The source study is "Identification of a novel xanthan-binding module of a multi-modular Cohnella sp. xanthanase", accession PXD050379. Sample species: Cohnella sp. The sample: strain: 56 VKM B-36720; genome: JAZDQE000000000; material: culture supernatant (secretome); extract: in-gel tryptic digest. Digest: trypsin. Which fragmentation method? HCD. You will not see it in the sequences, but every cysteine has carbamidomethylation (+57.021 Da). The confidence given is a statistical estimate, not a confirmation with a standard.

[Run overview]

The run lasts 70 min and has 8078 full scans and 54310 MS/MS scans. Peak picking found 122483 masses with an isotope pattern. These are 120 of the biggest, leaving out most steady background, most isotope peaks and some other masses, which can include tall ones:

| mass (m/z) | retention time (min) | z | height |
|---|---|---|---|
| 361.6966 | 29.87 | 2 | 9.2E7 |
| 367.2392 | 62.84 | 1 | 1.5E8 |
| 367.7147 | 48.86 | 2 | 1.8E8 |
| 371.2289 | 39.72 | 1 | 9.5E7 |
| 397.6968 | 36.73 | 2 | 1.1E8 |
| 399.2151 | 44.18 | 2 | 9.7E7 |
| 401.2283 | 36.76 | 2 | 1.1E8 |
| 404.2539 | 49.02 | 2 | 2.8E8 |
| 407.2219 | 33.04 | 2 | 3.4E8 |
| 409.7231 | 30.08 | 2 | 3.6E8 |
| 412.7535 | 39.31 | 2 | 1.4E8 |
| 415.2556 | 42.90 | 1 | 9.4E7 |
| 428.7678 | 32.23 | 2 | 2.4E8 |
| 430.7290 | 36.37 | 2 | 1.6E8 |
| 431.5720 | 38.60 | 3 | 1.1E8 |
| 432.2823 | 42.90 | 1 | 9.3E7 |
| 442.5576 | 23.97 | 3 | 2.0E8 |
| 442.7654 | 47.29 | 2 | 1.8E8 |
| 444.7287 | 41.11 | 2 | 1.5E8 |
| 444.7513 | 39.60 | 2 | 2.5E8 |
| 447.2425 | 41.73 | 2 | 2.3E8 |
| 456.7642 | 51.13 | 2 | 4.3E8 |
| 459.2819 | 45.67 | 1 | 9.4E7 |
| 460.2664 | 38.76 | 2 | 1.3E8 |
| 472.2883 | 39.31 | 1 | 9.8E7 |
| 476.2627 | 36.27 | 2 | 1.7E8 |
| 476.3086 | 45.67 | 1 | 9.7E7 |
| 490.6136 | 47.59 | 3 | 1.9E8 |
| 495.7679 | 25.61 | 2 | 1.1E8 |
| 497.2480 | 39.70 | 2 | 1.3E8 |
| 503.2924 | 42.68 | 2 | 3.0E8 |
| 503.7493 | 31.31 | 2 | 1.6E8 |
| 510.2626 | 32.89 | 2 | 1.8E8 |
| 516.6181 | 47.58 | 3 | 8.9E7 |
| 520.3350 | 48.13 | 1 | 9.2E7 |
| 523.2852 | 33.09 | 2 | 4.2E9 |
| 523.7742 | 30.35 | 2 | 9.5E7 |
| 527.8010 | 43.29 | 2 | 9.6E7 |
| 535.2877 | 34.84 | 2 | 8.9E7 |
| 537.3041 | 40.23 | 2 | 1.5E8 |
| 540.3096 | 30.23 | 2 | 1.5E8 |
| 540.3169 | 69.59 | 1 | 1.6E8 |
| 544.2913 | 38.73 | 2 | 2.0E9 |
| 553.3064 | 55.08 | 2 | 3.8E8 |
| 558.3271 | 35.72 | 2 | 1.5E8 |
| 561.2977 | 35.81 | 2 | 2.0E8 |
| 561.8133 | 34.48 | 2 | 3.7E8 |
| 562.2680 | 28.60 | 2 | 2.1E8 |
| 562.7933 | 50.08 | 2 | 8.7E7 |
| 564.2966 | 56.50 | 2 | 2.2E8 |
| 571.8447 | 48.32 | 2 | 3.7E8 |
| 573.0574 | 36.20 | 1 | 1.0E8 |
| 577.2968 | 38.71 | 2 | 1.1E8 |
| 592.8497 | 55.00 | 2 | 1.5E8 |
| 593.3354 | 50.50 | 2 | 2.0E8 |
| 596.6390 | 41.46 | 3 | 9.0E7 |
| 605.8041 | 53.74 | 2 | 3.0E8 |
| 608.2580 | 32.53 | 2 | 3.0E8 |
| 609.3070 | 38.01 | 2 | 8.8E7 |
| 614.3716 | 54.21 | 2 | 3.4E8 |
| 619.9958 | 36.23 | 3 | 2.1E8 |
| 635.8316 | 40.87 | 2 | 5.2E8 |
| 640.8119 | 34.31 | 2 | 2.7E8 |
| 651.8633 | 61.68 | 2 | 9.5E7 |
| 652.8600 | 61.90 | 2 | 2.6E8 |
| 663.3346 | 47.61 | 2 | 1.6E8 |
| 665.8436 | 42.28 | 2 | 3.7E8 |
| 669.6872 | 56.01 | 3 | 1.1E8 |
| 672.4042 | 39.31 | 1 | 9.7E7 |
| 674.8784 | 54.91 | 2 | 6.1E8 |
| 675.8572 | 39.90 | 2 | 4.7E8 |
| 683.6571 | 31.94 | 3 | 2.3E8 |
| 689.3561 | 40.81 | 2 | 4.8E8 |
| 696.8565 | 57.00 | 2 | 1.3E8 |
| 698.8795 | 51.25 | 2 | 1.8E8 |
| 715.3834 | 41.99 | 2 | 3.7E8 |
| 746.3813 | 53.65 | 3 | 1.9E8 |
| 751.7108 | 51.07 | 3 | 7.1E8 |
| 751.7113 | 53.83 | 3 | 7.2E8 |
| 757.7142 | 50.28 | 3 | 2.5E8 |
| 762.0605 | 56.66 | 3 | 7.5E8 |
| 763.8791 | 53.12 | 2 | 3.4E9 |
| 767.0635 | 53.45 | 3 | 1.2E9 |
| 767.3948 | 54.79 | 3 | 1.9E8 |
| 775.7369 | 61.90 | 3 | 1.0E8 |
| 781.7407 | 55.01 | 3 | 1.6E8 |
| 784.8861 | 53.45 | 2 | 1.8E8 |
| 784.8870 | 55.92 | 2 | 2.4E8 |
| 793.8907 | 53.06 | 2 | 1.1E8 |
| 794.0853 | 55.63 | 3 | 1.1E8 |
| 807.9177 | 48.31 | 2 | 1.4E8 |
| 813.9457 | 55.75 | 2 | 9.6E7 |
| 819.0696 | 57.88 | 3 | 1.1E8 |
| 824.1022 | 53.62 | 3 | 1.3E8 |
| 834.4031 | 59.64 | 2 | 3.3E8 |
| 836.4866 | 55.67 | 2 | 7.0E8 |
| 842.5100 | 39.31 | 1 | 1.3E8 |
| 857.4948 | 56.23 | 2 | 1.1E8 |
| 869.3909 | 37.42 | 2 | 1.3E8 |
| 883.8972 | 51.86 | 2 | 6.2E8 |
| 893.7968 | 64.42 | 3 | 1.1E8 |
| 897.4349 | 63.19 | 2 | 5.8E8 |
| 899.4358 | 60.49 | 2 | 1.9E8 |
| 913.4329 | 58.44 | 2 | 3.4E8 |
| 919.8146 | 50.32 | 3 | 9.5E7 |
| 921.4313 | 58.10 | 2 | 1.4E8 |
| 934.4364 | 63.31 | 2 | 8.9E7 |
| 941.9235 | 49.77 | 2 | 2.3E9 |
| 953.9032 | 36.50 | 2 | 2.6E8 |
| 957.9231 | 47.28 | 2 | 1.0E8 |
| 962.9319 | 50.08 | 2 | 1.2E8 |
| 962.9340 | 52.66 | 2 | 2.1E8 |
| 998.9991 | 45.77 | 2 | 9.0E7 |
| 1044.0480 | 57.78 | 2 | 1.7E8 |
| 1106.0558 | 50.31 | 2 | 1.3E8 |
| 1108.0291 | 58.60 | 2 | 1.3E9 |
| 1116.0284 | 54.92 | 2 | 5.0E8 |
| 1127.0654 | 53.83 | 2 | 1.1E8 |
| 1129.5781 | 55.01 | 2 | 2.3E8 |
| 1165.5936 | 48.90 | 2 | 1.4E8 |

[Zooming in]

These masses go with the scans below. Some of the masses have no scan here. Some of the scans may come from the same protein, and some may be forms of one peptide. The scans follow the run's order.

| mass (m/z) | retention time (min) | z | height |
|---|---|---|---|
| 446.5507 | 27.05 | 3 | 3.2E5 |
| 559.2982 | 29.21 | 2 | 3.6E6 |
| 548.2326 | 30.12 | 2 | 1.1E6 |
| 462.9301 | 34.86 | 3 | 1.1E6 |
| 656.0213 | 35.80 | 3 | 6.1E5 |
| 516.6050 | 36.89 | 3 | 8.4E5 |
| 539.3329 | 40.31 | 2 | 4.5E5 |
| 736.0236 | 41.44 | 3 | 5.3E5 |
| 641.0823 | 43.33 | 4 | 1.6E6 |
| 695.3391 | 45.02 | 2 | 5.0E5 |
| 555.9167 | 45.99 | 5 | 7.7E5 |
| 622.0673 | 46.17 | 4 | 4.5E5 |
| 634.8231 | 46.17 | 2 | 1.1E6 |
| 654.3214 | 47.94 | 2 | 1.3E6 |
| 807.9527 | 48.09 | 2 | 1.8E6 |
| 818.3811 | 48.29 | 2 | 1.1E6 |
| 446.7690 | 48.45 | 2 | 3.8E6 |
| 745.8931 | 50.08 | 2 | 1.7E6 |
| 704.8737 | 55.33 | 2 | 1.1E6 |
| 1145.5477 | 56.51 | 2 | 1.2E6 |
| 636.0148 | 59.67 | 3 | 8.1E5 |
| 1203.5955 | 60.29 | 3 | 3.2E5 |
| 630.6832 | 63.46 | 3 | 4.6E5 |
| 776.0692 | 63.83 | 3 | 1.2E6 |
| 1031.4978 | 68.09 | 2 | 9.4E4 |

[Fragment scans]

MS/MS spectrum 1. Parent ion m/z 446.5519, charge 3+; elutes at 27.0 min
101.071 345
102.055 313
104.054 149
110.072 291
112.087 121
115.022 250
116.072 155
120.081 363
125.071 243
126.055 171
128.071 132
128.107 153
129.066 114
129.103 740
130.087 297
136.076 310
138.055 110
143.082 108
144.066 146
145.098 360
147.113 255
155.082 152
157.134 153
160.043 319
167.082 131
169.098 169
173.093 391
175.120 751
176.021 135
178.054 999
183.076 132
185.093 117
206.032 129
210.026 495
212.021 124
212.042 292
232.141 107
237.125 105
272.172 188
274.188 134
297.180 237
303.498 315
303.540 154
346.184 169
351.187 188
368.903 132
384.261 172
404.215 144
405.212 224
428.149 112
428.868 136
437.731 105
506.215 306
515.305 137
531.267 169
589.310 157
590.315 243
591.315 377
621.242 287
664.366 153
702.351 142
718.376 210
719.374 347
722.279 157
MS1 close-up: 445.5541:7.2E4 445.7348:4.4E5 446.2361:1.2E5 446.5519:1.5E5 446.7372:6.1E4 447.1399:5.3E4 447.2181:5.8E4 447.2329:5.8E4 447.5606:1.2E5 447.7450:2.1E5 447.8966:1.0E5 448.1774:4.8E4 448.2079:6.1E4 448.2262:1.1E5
What each peak is:
mz,ion
175.120,y1
232.141,y2
346.184,y3
506.215,y4
621.242,y5
384.261,b4
515.305,b5
104.054,immonium M
112.087,immonium R-NH3
Match: KALAMTTDCNGR
Certainty: 90%
Protein: Phosphoribosylformylglycinamidine synthase subunit PurL (purL, A0ABT6TN92, Cohnella hashimotonis)

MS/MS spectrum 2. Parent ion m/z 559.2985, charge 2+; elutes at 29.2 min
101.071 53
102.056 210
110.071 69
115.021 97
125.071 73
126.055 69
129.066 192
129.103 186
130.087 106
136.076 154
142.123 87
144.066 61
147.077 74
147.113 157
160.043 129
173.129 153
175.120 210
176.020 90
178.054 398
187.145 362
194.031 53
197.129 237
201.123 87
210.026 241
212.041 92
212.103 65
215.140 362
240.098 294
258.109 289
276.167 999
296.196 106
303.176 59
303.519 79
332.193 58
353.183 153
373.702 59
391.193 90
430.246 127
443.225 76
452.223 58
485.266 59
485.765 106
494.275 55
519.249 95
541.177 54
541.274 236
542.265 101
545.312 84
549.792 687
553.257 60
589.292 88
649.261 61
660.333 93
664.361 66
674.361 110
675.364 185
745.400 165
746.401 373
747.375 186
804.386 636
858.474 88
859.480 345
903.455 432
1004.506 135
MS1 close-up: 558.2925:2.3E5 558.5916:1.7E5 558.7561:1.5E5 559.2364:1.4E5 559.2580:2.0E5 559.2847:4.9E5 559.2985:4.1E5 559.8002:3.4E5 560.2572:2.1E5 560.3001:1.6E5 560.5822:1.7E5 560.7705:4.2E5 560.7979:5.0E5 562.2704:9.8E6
What each peak is:
mz,ion
147.113,y1
332.193,y3
589.292,y5
660.333,y6
804.386,y8
903.455,y9
1004.506,y10
215.140,b2
129.103,y1-H2O
130.087,y1-NH3
201.123,y2-NH3
443.225,y4-NH3
197.129,b2-H2O
296.196,b3-H2O
187.145,a2
101.071,immonium Q
102.056,immonium E
Match: ITVGSAEQNAK
Certainty: 99%
Protein: Histidinol-phosphate aminotransferase (hisC, A0ABT6TF97, Cohnella hashimotonis)

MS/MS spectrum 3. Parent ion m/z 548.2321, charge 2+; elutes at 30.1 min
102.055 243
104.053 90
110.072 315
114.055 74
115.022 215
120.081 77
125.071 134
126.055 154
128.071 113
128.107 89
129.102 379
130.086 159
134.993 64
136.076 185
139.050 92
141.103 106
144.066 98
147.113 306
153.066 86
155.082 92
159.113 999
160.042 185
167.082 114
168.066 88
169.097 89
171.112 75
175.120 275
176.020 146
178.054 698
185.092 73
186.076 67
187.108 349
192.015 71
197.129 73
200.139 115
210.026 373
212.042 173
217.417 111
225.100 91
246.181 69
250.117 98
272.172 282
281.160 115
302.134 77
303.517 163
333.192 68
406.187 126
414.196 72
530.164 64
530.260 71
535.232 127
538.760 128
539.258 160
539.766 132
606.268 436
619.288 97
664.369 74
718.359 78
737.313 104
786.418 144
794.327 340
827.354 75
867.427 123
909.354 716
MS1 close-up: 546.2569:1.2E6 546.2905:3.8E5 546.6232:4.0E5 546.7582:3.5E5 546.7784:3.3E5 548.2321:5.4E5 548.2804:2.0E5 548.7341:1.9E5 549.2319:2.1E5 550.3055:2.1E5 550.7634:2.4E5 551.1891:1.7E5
What each peak is:
mz,ion
175.120,y1
406.187,y3
535.232,y4
606.268,y5
737.313,y6
794.327,y7
909.354,y8
187.108,b2
302.134,b3
169.097,b2-H2O
159.113,a2
102.055,immonium E
104.053,immonium M
Match: SVDGMAEACR
Certainty: 99%
Protein: Phosphoribosylformylglycinamidine synthase subunit PurL (purL, A0ABT6TN92, Cohnella hashimotonis)

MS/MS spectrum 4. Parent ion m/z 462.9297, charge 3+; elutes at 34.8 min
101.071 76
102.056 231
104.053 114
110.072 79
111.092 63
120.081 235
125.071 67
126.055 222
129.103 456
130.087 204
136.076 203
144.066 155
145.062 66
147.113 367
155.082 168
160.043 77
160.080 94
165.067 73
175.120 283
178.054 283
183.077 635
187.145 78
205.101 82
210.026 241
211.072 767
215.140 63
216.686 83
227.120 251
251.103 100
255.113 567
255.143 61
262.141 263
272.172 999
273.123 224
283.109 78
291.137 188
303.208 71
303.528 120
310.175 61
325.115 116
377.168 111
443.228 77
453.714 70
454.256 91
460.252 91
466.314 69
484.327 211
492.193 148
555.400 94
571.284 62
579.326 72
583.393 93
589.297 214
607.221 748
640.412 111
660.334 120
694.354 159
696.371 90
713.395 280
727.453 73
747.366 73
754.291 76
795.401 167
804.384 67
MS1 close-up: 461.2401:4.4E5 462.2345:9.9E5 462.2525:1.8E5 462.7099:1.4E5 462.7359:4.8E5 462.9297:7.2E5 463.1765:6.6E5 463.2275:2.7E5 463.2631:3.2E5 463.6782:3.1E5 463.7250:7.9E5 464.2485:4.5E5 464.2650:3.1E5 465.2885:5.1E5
Against scan 2, the neutral mass is about 269.18 Da heavier. Recurring here: scan 2's y1, y5, y6 and y8. Moved by the same mass: scan 2's b2 to 484.327 (b4 here).
What each peak is:
mz,ion
147.113,y1
460.252,y4
589.297,y5
660.334,y6
747.366,y7
804.384,y8
484.327,b4
583.393,b5
640.412,b6
727.453,b7
129.103,y1-H2O
130.087,y1-NH3
443.228,y4-NH3
571.284,y5-H2O
466.314,b4-H2O
555.400,a5
101.071,immonium Q
102.056,immonium E
Match: IRITVGSAEQNAK
Certainty: 99%
Protein: Histidinol-phosphate aminotransferase (hisC, A0ABT6TF97, Cohnella hashimotonis)

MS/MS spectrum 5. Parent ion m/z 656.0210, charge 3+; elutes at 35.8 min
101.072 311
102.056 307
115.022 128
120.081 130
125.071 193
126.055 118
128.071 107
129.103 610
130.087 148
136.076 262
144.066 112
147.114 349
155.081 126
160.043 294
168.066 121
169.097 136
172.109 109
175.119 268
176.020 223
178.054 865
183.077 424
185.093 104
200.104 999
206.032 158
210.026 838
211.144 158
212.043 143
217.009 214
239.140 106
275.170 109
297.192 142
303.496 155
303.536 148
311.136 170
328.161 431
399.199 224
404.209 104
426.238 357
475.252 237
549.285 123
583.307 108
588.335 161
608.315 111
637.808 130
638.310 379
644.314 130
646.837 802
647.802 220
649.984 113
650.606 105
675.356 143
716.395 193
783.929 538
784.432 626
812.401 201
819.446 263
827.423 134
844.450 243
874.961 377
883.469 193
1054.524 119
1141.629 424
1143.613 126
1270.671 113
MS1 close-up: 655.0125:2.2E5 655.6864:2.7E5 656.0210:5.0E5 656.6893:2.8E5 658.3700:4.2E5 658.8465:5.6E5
What each peak is:
mz,ion
147.114,y1
275.170,y2
404.209,y3
475.252,y4
588.335,y5
716.395,y6
844.450,y7
1141.629,y10
1270.671,y11
783.929,y14++
819.446,y15++
883.469,y16++
200.104,b2
328.161,b3
399.199,b4
129.103,y1-H2O
130.087,y1-NH3
827.423,y7-NH3
874.961,y16-NH3++
183.077,b2-NH3
311.136,b3-NH3
549.285,b6-H2O
172.109,a2
297.192,internal-PAK
426.238,internal-PAKE
101.072,immonium Q
102.056,immonium E
784.432,y14++ 13C
Match: AQQAPAKEPTVQQIAEQK via the M+1 peak
Certainty: 99%
Protein: Phosphoribosylformylglycinamidine synthase subunit PurL (purL, A0ABT6TN92, Cohnella hashimotonis)

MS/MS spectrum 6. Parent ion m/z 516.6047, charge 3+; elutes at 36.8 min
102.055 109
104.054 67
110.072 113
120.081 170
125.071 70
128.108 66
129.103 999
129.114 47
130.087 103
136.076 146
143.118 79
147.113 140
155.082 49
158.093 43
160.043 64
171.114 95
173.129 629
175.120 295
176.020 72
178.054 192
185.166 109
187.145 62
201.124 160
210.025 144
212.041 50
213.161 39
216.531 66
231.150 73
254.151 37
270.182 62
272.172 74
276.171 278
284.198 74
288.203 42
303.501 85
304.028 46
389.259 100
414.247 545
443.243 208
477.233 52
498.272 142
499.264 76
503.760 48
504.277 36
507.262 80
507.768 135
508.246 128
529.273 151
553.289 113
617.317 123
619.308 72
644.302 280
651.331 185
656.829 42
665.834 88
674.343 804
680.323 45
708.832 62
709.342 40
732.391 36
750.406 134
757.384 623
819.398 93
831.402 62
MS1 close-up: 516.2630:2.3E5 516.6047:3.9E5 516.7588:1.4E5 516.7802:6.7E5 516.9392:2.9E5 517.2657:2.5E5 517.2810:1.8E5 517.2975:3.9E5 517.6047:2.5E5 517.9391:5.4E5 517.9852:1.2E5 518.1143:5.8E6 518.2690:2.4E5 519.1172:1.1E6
What each peak is:
mz,ion
175.120,y1
477.233,y4
503.760,y8++
553.289,y9++
617.317,y10++
674.343,y11++
201.124,b2
158.093,y1-NH3
665.834,y11-NH3++
173.129,a2
102.055,immonium E
120.081,immonium F
129.114,immonium R
Match: SINQVREPFNTSR
Certainty: 99%
Protein: Histidinol-phosphate aminotransferase (hisC, A0ABT6TF97, Cohnella hashimotonis)

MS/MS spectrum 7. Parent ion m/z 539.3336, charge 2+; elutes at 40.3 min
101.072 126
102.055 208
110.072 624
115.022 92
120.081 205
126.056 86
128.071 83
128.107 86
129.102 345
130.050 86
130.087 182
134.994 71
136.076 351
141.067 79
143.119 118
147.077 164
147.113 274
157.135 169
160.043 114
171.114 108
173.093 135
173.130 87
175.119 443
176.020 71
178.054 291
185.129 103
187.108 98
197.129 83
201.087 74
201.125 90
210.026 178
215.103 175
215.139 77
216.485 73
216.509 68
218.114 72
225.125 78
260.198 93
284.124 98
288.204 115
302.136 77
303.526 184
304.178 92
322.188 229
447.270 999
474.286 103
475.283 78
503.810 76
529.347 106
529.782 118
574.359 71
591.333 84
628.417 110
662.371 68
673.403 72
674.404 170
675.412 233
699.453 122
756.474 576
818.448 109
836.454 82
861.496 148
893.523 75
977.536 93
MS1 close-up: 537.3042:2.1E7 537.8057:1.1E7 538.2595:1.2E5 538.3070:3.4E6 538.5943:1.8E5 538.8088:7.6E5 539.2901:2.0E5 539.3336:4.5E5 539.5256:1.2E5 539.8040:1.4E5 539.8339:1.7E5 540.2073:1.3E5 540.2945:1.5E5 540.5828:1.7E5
What each peak is:
mz,ion
175.119,y1
288.204,y2
529.347,y5
628.417,y6
699.453,y7
756.474,y8
447.270,y9++
503.810,y10++
185.129,b2
322.188,b3
304.178,b3-H2O
157.135,a2
110.072,immonium H
Match: ALHGAVLGAIR
Certainty: 99%
Protein: Phosphoribosylformylglycinamidine synthase subunit PurL (purL, A0ABT6TN92, Cohnella hashimotonis)

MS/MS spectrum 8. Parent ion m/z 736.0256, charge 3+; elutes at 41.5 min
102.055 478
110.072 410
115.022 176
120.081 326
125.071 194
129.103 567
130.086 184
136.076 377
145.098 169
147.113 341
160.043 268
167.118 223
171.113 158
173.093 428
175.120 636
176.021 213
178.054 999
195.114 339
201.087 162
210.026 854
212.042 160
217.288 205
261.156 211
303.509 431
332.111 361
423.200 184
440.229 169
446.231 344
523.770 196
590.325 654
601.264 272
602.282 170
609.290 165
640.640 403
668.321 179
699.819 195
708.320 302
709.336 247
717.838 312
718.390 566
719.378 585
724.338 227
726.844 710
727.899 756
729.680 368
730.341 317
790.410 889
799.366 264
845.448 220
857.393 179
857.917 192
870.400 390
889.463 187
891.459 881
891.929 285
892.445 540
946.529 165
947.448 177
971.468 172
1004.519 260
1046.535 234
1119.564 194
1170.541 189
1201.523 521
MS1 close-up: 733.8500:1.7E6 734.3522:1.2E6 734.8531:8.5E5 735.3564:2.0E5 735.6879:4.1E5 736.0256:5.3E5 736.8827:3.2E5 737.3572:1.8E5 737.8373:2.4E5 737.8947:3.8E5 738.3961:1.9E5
What each peak is:
mz,ion
175.120,y1
590.325,y5
719.378,y6
790.410,y7
891.459,y8
446.231,y8++
1004.519,y9
1119.564,y10
668.321,y12++
891.929,y17++
640.640,y18+++
423.200,b4
799.366,b8
870.400,b9
1201.523,b12
601.264,b12++
708.320,b14++
729.680,precursor-H2O+++
332.111,internal-SED
102.055,immonium E
110.072,immonium H
120.081,immonium F
Match: DGIHGATFASEDLTAESEAKR via the M+1 peak
Certainty: 99%
Protein: Phosphoribosylformylglycinamidine synthase subunit PurL (purL, A0ABT6TN92, Cohnella hashimotonis)

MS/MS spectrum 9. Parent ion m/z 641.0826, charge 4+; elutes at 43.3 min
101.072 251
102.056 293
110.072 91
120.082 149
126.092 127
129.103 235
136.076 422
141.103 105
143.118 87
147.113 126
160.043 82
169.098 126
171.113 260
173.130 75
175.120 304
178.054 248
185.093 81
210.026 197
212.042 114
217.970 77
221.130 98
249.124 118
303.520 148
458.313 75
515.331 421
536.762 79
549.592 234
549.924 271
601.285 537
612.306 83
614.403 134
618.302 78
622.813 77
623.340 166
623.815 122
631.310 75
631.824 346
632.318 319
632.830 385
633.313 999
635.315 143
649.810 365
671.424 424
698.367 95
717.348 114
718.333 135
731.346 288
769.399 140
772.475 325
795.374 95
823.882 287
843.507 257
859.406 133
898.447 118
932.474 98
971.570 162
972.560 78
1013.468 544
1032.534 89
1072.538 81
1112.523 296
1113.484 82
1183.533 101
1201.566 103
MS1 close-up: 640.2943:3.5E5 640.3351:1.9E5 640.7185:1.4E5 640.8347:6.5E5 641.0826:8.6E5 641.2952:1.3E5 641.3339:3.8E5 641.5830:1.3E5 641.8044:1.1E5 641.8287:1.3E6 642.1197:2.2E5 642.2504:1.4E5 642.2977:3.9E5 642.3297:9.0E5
What each peak is:
mz,ion
175.120,y1
458.313,y4
515.331,y5
614.403,y6
671.424,y7
772.475,y8
843.507,y9
971.570,y11
718.333,b6
1072.538,b10
536.762,b10++
1201.566,b11
601.285,b11++
649.810,b12++
731.346,b13++
795.374,b14++
823.882,b15++
549.592,b15+++
859.406,b16++
623.340,y13-NH3++
143.118,internal-AV-CO
171.113,internal-AV
185.093,internal-PS
101.072,immonium Q
102.056,immonium E
110.072,immonium H
136.076,immonium Y
549.924,b15+++ 13C
Match: IESHNHPSAVEPYQGAATGVGGIIR via the M+1 peak
Certainty: 99%
Protein: Phosphoribosylformylglycinamidine synthase subunit PurL (purL, A0ABT6TN92, Cohnella hashimotonis)

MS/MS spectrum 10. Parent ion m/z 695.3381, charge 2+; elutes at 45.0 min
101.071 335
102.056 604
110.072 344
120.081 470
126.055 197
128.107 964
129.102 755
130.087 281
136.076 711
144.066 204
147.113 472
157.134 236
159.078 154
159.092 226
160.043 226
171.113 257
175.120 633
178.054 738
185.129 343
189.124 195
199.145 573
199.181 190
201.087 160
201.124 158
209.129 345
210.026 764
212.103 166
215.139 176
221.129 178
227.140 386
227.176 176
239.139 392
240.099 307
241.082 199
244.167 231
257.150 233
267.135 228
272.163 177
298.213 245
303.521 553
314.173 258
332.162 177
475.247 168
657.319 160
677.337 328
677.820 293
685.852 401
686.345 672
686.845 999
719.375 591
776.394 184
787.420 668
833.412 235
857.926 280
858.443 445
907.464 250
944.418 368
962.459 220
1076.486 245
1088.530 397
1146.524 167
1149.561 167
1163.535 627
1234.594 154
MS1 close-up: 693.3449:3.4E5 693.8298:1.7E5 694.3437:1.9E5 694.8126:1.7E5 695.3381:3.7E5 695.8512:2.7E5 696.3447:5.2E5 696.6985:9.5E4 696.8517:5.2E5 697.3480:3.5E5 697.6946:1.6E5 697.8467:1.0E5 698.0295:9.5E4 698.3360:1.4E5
What each peak is:
mz,ion
147.113,y1
244.167,y2
475.247,y5
719.375,y7
833.412,y8
962.459,y9
1163.535,y11
227.140,b2
314.173,b3
1146.524,b11
129.102,y1-H2O
130.087,y1-NH3
209.129,b2-H2O
128.107,a1
199.145,a2
102.056,immonium E
120.081,immonium F
Match: (ac)-LASNENPFGSSPK
Certainty: 80%
Protein: Histidinol-phosphate aminotransferase (hisC, A0ABT6TF97, Cohnella hashimotonis), if the peptide is right

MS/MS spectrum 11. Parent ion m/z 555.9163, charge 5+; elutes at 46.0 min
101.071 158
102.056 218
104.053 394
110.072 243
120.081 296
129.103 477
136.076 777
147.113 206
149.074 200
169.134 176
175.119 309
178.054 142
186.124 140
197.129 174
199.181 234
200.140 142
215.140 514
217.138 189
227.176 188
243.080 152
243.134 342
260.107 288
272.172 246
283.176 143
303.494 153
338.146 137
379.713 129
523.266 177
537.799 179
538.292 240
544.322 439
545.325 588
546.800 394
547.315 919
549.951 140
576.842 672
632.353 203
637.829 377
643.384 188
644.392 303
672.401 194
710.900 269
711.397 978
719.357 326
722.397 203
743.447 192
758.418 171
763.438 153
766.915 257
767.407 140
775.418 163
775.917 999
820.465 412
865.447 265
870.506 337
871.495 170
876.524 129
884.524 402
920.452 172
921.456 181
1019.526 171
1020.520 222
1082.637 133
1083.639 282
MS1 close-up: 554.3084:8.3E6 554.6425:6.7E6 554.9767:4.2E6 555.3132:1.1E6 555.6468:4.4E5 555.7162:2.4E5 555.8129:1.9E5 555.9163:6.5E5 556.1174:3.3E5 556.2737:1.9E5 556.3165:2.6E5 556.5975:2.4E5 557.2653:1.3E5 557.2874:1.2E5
What each peak is:
mz,ion
175.119,y1
870.506,y7
576.842,y10++
722.397,y12++
820.465,y14++
547.315,y14+++
260.107,b2
243.134,b4++
632.353,y11-NH3++
243.080,b2-NH3
283.176,internal-PGK
101.071,immonium Q
102.056,immonium E
104.053,immonium M
136.076,immonium Y
Match: MQPKPNIVDLPVYQPGKPIEEVKR
Certainty: 80%
Protein: Histidinol-phosphate aminotransferase (hisC, A0ABT6TF97, Cohnella hashimotonis), if the peptide is right

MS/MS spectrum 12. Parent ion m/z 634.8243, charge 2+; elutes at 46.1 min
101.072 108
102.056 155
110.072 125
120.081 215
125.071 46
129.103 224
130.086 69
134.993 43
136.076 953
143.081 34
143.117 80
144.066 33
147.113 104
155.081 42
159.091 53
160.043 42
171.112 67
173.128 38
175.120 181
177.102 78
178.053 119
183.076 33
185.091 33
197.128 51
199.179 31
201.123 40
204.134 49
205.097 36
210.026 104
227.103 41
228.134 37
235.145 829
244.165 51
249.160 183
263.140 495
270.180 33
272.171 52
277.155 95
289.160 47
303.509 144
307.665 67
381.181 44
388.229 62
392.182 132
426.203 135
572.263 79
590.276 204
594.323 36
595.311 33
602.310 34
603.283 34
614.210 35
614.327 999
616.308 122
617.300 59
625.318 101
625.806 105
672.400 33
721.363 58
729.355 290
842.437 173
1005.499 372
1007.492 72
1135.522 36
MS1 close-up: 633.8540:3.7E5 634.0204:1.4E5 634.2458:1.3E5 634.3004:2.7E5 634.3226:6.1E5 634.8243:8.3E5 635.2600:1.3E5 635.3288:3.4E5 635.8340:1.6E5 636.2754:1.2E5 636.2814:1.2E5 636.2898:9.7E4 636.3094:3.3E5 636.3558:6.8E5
What each peak is:
mz,ion
175.120,y1
289.160,y3
388.229,y4
614.327,y6
307.665,y6++
729.355,y7
842.437,y8
1005.499,y9
263.140,b2
426.203,b3
235.145,a2
625.318,precursor-H2O++
625.806,precursor-NH3++
227.103,internal-PE
249.160,internal-YL-CO
277.155,internal-YL
392.182,internal-YLD
102.056,immonium E
136.076,immonium Y
Match: YVYLDPEVGGR via the M+1 peak
Certainty: 99%
Protein: Phosphoribosylformylglycinamidine synthase subunit PurL (purL, A0ABT6TN92, Cohnella hashimotonis)

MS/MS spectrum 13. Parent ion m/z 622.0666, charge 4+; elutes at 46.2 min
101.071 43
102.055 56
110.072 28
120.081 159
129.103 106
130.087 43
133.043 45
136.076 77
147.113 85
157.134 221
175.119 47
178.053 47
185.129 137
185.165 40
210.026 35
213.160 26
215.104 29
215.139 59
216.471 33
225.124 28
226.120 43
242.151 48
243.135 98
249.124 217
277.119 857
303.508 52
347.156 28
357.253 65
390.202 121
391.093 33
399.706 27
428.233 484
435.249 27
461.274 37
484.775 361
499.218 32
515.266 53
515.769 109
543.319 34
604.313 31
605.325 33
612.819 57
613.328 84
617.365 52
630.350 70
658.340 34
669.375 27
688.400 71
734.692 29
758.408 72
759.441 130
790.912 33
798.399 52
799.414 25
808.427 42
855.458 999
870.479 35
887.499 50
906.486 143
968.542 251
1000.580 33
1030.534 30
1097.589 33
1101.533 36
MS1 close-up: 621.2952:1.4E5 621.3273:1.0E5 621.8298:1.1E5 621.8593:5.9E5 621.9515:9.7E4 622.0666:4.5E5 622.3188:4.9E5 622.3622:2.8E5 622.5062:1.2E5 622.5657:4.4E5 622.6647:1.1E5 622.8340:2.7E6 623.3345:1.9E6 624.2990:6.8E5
What each peak is:
mz,ion
147.113,y1
798.399,y6
399.706,y6++
605.325,y10++
669.375,y11++
808.427,y13++
906.486,y15++
1101.533,y18++
734.692,y18+++
185.129,b2
129.103,y1-H2O
130.087,y1-NH3
799.414,y13-H2O++
157.134,a2
133.043,immonium C(cam)
136.076,immonium Y
Match: ALVDDCPVYN(deam)KPSKVPDYYLK
Certainty: 85%
Protein: Phosphoribosylformylglycinamidine synthase subunit PurL (purL, A0ABT6TN92, Cohnella hashimotonis)

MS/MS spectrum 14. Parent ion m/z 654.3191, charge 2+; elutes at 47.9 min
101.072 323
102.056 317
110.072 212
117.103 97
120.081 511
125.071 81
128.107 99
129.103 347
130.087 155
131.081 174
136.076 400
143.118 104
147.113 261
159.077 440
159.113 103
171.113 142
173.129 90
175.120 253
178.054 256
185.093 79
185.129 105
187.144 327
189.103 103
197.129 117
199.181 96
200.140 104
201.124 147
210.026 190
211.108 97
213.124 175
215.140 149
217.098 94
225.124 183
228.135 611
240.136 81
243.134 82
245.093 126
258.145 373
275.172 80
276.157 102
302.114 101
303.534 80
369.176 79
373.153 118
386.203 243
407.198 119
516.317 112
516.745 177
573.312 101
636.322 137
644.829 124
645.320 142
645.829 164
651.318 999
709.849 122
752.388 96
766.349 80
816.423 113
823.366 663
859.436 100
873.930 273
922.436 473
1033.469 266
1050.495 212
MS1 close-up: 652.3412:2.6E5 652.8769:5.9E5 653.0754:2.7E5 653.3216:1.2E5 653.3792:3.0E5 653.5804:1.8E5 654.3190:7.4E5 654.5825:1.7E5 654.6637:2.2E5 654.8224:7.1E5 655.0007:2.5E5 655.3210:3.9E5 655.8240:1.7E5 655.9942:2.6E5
What each peak is:
mz,ion
147.113,y1
276.157,y2
407.198,y3
651.318,y5
766.349,y6
823.366,y7
922.436,y8
1050.495,y9
159.077,b2
258.145,b3
386.203,b4
129.103,y1-H2O
130.087,y1-NH3
1033.469,y9-NH3
516.745,y9-H2O++
240.136,b3-H2O
369.176,b4-NH3
131.081,a2
645.320,precursor-H2O++
143.118,internal-AV-CO
171.113,internal-AV
200.140,internal-VQ-CO
228.135,internal-VQ
101.072,immonium Q
102.056,immonium E
120.081,immonium F
Match: SAVQVGDPFMEK
Certainty: 99%
Protein: Phosphoribosylformylglycinamidine synthase subunit PurL (purL, A0ABT6TN92, Cohnella hashimotonis)

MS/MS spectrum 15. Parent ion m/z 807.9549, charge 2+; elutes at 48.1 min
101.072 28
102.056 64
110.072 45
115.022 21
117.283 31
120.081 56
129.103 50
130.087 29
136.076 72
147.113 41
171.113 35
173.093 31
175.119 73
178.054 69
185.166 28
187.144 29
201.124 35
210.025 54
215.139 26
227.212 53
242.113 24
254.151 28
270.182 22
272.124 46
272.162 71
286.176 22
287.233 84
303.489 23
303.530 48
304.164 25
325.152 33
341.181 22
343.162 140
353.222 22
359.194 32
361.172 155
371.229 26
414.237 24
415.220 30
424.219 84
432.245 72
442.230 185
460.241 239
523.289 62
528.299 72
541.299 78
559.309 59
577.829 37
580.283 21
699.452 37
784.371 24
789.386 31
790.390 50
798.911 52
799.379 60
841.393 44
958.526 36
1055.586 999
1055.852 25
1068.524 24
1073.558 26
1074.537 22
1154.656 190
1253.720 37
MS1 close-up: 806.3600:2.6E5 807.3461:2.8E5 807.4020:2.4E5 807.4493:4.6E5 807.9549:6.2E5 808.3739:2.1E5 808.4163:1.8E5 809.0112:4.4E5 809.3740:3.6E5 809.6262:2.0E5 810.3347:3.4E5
What each peak is:
mz,ion
175.119,y1
699.452,y7
958.526,y10
1055.586,y11
528.299,y11++
1154.656,y12
577.829,y12++
1253.720,y13
361.172,b4
460.241,b5
559.309,b6
272.124,b3-H2O
343.162,b4-H2O
442.230,b5-H2O
541.299,b6-H2O
432.245,a5
171.113,internal-AV
173.093,internal-TA
242.113,internal-PGS
254.151,internal-VPG
270.182,internal-AVV
272.162,internal-TAV
341.181,internal-VPGS
353.222,internal-VVPG
359.194,internal-STAV
371.229,internal-TAVV
Match: TSTAVVPGSDAAVVAIR via the M+1 peak
Certainty: 90%
Protein: Phosphoribosylformylglycinamidine synthase subunit PurL (purL, A0ABT6TN92, Cohnella hashimotonis)

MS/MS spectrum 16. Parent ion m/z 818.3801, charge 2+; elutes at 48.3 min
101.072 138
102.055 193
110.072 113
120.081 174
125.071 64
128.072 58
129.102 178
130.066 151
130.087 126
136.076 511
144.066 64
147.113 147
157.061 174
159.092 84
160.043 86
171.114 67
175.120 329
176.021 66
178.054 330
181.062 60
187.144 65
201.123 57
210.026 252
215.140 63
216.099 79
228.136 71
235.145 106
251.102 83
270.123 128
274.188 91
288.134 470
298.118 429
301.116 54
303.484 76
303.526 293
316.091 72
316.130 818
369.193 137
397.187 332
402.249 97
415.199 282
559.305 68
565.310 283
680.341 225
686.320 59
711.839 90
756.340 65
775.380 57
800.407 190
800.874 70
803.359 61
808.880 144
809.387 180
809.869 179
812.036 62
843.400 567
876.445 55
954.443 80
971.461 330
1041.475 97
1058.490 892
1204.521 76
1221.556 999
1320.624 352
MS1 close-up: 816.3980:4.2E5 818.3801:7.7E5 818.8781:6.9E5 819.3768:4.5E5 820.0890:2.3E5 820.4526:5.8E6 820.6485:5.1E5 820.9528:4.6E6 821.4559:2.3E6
What each peak is:
mz,ion
175.120,y1
274.188,y2
402.249,y3
565.310,y4
680.341,y5
843.400,y6
971.461,y7
1058.490,y8
1221.556,y9
1320.624,y10
316.130,b2
415.199,b3
954.443,y7-NH3
1041.475,y8-NH3
1204.521,y9-NH3
298.118,b2-H2O
397.187,b3-H2O
102.055,a1
288.134,a2
809.869,precursor-NH3++
216.099,internal-SQ
228.136,internal-QV
251.102,internal-YS
101.072,immonium Q
136.076,immonium Y
159.092,immonium W
Match: EWVYSQYDYQVR
Certainty: 99%
Protein: Phosphoribosylformylglycinamidine synthase subunit PurL (purL, A0ABT6TN92, Cohnella hashimotonis)

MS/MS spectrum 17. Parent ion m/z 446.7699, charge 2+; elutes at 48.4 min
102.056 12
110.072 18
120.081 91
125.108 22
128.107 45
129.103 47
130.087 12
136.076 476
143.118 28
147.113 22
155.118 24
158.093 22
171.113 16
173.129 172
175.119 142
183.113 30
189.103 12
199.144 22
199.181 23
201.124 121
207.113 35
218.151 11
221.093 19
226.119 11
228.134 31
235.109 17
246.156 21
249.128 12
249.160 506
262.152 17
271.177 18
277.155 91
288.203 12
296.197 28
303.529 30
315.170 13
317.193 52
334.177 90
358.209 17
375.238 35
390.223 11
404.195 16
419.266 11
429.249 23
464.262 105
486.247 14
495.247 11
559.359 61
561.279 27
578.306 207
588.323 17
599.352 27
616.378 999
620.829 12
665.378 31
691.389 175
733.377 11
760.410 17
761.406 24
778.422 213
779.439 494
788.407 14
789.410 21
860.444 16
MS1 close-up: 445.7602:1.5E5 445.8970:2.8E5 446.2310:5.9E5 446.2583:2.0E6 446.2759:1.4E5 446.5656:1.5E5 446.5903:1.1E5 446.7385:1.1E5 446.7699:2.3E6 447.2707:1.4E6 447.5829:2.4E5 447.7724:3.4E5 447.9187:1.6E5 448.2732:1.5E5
What each peak is:
mz,ion
175.119,y1
288.203,y2
375.238,y3
559.359,y5
616.378,y6
779.439,y7
390.223,y7++
277.155,b2
334.177,b3
158.093,y1-NH3
271.177,y2-NH3
358.209,y3-NH3
599.352,y6-NH3
429.249,b4-H2O
249.160,a2
143.118,internal-GL-CO
171.113,internal-GL
173.129,internal-SL-CO
183.113,internal-SL-H2O
201.124,internal-SL
221.093,internal-YG
136.076,immonium Y
Match: IYGLASLR
Certainty: 98%
Protein: Histidinol-phosphate aminotransferase (hisC, A0ABT6TF97, Cohnella hashimotonis)

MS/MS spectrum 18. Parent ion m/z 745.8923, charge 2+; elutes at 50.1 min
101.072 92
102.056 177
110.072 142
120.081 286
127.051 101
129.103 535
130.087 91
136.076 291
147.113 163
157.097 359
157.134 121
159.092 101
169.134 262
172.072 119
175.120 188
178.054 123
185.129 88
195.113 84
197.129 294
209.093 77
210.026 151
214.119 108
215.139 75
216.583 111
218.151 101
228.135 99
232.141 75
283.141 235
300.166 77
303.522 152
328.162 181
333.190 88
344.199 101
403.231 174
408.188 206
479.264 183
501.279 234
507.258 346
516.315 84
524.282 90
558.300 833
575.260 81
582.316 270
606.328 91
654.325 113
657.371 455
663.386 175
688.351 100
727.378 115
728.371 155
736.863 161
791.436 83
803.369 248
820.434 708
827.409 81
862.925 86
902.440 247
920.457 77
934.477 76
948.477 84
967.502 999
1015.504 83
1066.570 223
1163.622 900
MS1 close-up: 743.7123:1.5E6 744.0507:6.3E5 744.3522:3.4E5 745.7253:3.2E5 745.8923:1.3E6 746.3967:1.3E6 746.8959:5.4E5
What each peak is:
mz,ion
175.120,y1
232.141,y2
333.190,y3
501.279,y5
558.300,y6
657.371,y7
820.434,y8
967.502,y9
1066.570,y10
1163.622,y11
582.316,y11++
157.097,b2
214.119,b3
328.162,b4
524.282,b6
408.188,b5-NH3
507.258,b6-NH3
654.325,b7-NH3
129.103,a2
300.166,a4
169.134,internal-PV-CO
172.072,internal-GN
197.129,internal-PV
344.199,internal-PVF
606.328,internal-PVFYV
120.081,immonium F
136.076,immonium Y
Match: GVGNPVFYVGPATGR
Certainty: 99%
Protein: Phosphoribosylformylglycinamidine synthase subunit PurL (purL, A0ABT6TN92, Cohnella hashimotonis)

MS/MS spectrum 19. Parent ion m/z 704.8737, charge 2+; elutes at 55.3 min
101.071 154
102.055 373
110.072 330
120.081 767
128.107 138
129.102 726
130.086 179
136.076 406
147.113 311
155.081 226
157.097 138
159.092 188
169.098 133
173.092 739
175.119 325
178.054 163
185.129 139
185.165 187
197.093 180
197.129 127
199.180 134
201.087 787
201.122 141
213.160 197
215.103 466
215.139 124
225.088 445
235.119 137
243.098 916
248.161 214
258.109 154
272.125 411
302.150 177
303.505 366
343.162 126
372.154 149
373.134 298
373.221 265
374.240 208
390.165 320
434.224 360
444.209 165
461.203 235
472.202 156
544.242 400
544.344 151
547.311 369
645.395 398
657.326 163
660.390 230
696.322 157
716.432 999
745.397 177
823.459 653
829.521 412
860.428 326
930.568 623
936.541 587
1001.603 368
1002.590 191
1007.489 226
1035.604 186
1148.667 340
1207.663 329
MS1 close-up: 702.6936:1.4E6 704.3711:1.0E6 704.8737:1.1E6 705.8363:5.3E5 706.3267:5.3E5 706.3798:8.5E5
What each peak is:
mz,ion
147.113,y1
248.161,y2
434.224,y4
547.311,y5
660.390,y6
823.459,y7
936.541,y8
1035.604,y9
1207.663,y11
201.087,b2
258.109,b3
373.134,b4
472.202,b5
129.102,y1-H2O
130.086,y1-NH3
173.092,a2
444.209,a5
272.125,internal-GDV
102.055,immonium E
136.076,immonium Y
Match: AEGDVIYLLGETK via the M+1 peak
Certainty: 99%
Protein: Phosphoribosylformylglycinamidine synthase subunit PurL (purL, A0ABT6TN92, Cohnella hashimotonis)

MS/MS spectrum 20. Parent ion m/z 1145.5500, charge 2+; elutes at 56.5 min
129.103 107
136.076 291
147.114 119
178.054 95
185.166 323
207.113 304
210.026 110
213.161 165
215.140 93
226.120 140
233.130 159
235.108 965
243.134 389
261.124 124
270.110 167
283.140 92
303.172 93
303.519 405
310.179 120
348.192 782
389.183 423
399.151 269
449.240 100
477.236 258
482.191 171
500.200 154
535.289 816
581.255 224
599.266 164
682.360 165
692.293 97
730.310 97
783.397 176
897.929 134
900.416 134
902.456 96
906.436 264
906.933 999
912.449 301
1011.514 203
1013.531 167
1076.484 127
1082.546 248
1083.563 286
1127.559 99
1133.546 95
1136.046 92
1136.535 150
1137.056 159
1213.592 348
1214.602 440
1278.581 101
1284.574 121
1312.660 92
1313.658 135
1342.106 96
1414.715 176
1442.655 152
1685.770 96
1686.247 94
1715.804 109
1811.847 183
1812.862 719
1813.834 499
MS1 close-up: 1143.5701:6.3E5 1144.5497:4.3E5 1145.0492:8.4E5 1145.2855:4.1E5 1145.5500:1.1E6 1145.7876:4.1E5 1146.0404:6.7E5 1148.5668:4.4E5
What each peak is:
mz,ion
147.114,y1
310.179,y2
535.289,y4
682.360,y5
783.397,y6
912.449,y7
1011.514,y8
1082.546,y9
1213.592,y10
1312.660,y11
1811.847,y16
906.436,y16++
235.108,b2
348.192,b3
477.236,b4
129.103,y1-H2O
897.929,y16-NH3++
207.113,a2
449.240,a4
1136.046,precursor-NH3++
270.110,internal-PGD
389.183,internal-PQY
399.151,internal-Q(deam)PGD
500.200,internal-PGDET
599.266,internal-PGDETV
136.076,immonium Y
906.933,y16++ 13C
1214.602,y10 13C
1313.658,y11 13C
1812.862,y16 13C
Match: AYLQ(deam)PGDETVMAVETFPQYK via the M+2 peak
Certainty: 90%
Protein: Histidinol-phosphate aminotransferase (hisC, A0ABT6TF97, Cohnella hashimotonis)

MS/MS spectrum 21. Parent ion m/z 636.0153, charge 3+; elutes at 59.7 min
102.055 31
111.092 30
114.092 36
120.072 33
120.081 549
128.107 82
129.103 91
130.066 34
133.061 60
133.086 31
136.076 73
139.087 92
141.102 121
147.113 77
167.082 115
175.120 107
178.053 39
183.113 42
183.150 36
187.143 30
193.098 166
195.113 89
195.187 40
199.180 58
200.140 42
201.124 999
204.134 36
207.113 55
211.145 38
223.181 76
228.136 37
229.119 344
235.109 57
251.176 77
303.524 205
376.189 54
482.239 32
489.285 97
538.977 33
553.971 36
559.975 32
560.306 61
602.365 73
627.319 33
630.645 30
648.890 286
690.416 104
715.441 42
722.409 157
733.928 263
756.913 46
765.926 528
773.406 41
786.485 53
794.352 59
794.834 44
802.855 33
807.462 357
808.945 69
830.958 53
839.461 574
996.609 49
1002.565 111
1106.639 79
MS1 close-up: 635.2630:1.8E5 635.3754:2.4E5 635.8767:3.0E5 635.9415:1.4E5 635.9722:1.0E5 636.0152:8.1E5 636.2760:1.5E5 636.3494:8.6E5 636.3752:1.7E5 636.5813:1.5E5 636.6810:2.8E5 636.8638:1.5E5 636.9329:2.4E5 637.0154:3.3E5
What each peak is:
mz,ion
175.120,y1
489.285,y4
602.365,y5
715.441,y6
786.485,y7
996.609,y9
648.890,y12++
722.409,y13++
765.926,y14++
839.461,y15++
559.975,y15+++
229.119,b2
376.189,b3
690.416,y13-CH4SO++
733.928,y14-CH4SO++
756.913,y14-H2O++
807.462,y15-CH4SO++
830.958,y15-NH3++
201.124,a2
183.150,internal-PI-CO
200.140,internal-LN-CO
207.113,internal-FS-CO
211.145,internal-PI
228.136,internal-LN
235.109,internal-FS
120.081,immonium F
560.306,y15+++ 13C
Match: DIFSM(ox)GSRPIALLNSLR
Certainty: 99%
Protein: Phosphoribosylformylglycinamidine synthase subunit PurL (purL, A0ABT6TN92, Cohnella hashimotonis)

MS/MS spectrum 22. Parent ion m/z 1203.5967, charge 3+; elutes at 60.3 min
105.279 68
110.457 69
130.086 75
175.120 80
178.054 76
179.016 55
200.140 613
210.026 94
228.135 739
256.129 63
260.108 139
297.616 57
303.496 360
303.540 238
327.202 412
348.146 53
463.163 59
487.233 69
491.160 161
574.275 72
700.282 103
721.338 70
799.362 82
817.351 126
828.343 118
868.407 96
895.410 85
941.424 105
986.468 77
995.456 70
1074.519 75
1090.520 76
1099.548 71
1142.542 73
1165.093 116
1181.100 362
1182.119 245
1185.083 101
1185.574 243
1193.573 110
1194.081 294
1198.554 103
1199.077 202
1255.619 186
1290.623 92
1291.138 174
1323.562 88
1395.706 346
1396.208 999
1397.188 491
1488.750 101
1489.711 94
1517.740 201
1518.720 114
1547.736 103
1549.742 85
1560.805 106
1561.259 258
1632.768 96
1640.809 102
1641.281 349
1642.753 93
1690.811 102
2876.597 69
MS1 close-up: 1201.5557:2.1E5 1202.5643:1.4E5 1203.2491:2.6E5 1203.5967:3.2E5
What each peak is:
mz,ion
721.338,y5
868.407,y6
1193.573,y9
1547.736,y12
1199.077,y20++
1255.619,y21++
1291.138,y22++
1396.208,y24++
1517.740,y27++
1561.259,y28++
1641.281,y29++
1690.811,y30++
228.135,b2
327.202,b3
487.233,b4
574.275,b5
817.351,b8
130.086,y1-NH3
1632.768,y29-NH3++
799.362,b8-H2O
200.140,a2
260.108,internal-VC
Match: NIVCSGGEPLAITDN(deam)LNFGSPEKPEVFWQMEK via the M+1 peak
Certainty: 45%
Runners-up: NIVCSGGEPLAITDNLN(deam)FGSPEKPEVFWQMEK via the M+1 peak - 45%
Protein: Phosphoribosylformylglycinamidine synthase subunit PurL (purL, A0ABT6TN92, Cohnella hashimotonis)

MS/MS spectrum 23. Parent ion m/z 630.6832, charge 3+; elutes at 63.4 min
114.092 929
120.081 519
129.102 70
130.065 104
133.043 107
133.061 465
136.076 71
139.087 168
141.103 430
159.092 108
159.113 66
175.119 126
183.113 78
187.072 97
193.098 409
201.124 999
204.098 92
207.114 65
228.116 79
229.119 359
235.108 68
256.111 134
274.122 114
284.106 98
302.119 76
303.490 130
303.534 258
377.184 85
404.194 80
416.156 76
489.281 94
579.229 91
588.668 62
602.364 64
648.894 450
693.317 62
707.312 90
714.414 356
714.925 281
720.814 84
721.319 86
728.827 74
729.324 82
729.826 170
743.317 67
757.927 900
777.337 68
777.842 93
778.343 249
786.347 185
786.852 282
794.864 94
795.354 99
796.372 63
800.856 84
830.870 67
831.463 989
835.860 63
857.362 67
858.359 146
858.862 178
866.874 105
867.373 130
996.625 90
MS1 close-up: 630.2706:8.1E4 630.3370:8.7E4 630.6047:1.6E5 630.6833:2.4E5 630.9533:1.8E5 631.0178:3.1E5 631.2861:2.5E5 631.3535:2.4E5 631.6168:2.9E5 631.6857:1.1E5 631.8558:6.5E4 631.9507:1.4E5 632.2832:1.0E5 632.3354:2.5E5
Relative to scan 21, this peptide measures about 16.00 Da lighter. Recurring here: that scan's b2, y1, y4, y5, y9 and y12++. Shifted by that mass, divided by the ion's charge: scan 21's y13++ to 714.414, y14++ to 757.927, y15++ to 831.463.
What each peak is:
mz,ion
175.119,y1
489.281,y4
602.364,y5
996.625,y9
648.894,y12++
714.414,y13++
757.927,y14++
831.463,y15++
229.119,b2
201.124,a2
120.081,immonium F
Match: DIFSMGSRPIALLNSLR
Certainty: 99%
Protein: Phosphoribosylformylglycinamidine synthase subunit PurL (purL, A0ABT6TN92, Cohnella hashimotonis)

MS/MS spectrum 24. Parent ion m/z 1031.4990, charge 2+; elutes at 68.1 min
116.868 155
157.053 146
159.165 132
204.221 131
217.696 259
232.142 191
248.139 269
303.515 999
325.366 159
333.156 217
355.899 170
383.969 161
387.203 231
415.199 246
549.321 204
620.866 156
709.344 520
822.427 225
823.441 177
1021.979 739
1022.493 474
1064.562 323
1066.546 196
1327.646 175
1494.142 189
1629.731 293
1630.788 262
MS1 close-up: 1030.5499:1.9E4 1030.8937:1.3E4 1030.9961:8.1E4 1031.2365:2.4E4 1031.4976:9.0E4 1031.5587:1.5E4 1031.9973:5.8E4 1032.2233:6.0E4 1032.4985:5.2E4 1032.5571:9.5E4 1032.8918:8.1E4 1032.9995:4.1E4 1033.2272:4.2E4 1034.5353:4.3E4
What each peak is:
mz,ion
232.142,y2
549.321,y5
709.344,y6
822.427,y7
1064.562,y9
1629.731,y14
333.156,b3
415.199,b4-NH3
248.139,a2
1021.979,precursor-H2O++
1022.493,precursor-NH3++
Match: QFGVSDSEFELICGFLGR via the M+1 peak
Certainty: 90%
Protein: Phosphoribosylformylglycinamidine synthase subunit PurL (purL, A0ABT6TN92, Cohnella hashimotonis)

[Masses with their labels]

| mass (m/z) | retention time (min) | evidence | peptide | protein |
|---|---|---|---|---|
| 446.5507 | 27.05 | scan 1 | KALAMTTDCNGR | purL |
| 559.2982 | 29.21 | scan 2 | ITVGSAEQNAK | hisC |
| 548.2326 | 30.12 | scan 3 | SVDGMAEACR | purL |
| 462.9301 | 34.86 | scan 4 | IRITVGSAEQNAK | hisC |
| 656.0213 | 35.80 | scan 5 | AQQAPAKEPTVQQIAEQK via the M+1 peak | purL |
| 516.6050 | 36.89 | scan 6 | SINQVREPFNTSR | hisC |
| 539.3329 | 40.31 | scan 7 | ALHGAVLGAIR | purL |
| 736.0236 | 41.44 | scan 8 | DGIHGATFASEDLTAESEAKR via the M+1 peak | purL |
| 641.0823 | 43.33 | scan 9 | IESHNHPSAVEPYQGAATGVGGIIR via the M+1 peak | purL |
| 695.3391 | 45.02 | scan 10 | (ac)-LASNENPFGSSPK (uncertain) | hisC, if the peptide is right |
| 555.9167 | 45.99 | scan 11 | MQPKPNIVDLPVYQPGKPIEEVKR (uncertain) | hisC, if the peptide is right |
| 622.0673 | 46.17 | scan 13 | ALVDDCPVYN(deam)KPSKVPDYYLK | purL |
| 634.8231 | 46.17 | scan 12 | YVYLDPEVGGR via the M+1 peak | purL |
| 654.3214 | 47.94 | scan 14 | SAVQVGDPFMEK | purL |
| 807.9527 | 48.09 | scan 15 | TSTAVVPGSDAAVVAIR via the M+1 peak | purL |
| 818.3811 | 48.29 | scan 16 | EWVYSQYDYQVR | purL |
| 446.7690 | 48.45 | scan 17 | IYGLASLR | hisC |
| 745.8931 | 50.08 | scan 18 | GVGNPVFYVGPATGR | purL |
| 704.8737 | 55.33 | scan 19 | AEGDVIYLLGETK via the M+1 peak | purL |
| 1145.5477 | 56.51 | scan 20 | AYLQ(deam)PGDETVMAVETFPQYK via the M+2 peak | hisC |
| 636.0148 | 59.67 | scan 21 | DIFSM(ox)GSRPIALLNSLR | purL |
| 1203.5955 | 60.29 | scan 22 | NIVCSGGEPLAITDN(deam)LNFGSPEKPEVFWQMEK via the M+1 peak (uncertain) | purL |
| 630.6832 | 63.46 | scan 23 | DIFSMGSRPIALLNSLR | purL |
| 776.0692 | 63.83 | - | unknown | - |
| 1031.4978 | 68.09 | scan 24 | QFGVSDSEFELICGFLGR via the M+1 peak | purL |

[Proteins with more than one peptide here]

- Scans 1, 3, 5, 7, 8, 9, 12, 13, 14, 15, 16, 18, 19, 21, 22, 23 and 24: 16 peptides of Phosphoribosylformylglycinamidine synthase subunit PurL (purL, A0ABT6TN92, Cohnella hashimotonis). These scans cover residues 2-19, 23-40, 100-141, 209-256, 376-396, 428-456, 460-482, 491-532, 579-591 and 621-631 of its 747 residues.
- Scans 2, 4, 6, 17 and 20: 5 peptides of Histidinol-phosphate aminotransferase (hisC, A0ABT6TF97, Cohnella hashimotonis). These scans cover residues 100-119, 223-230, 243-255 and 337-349 of its 365 residues. Scans 10 and 11 may belong here too.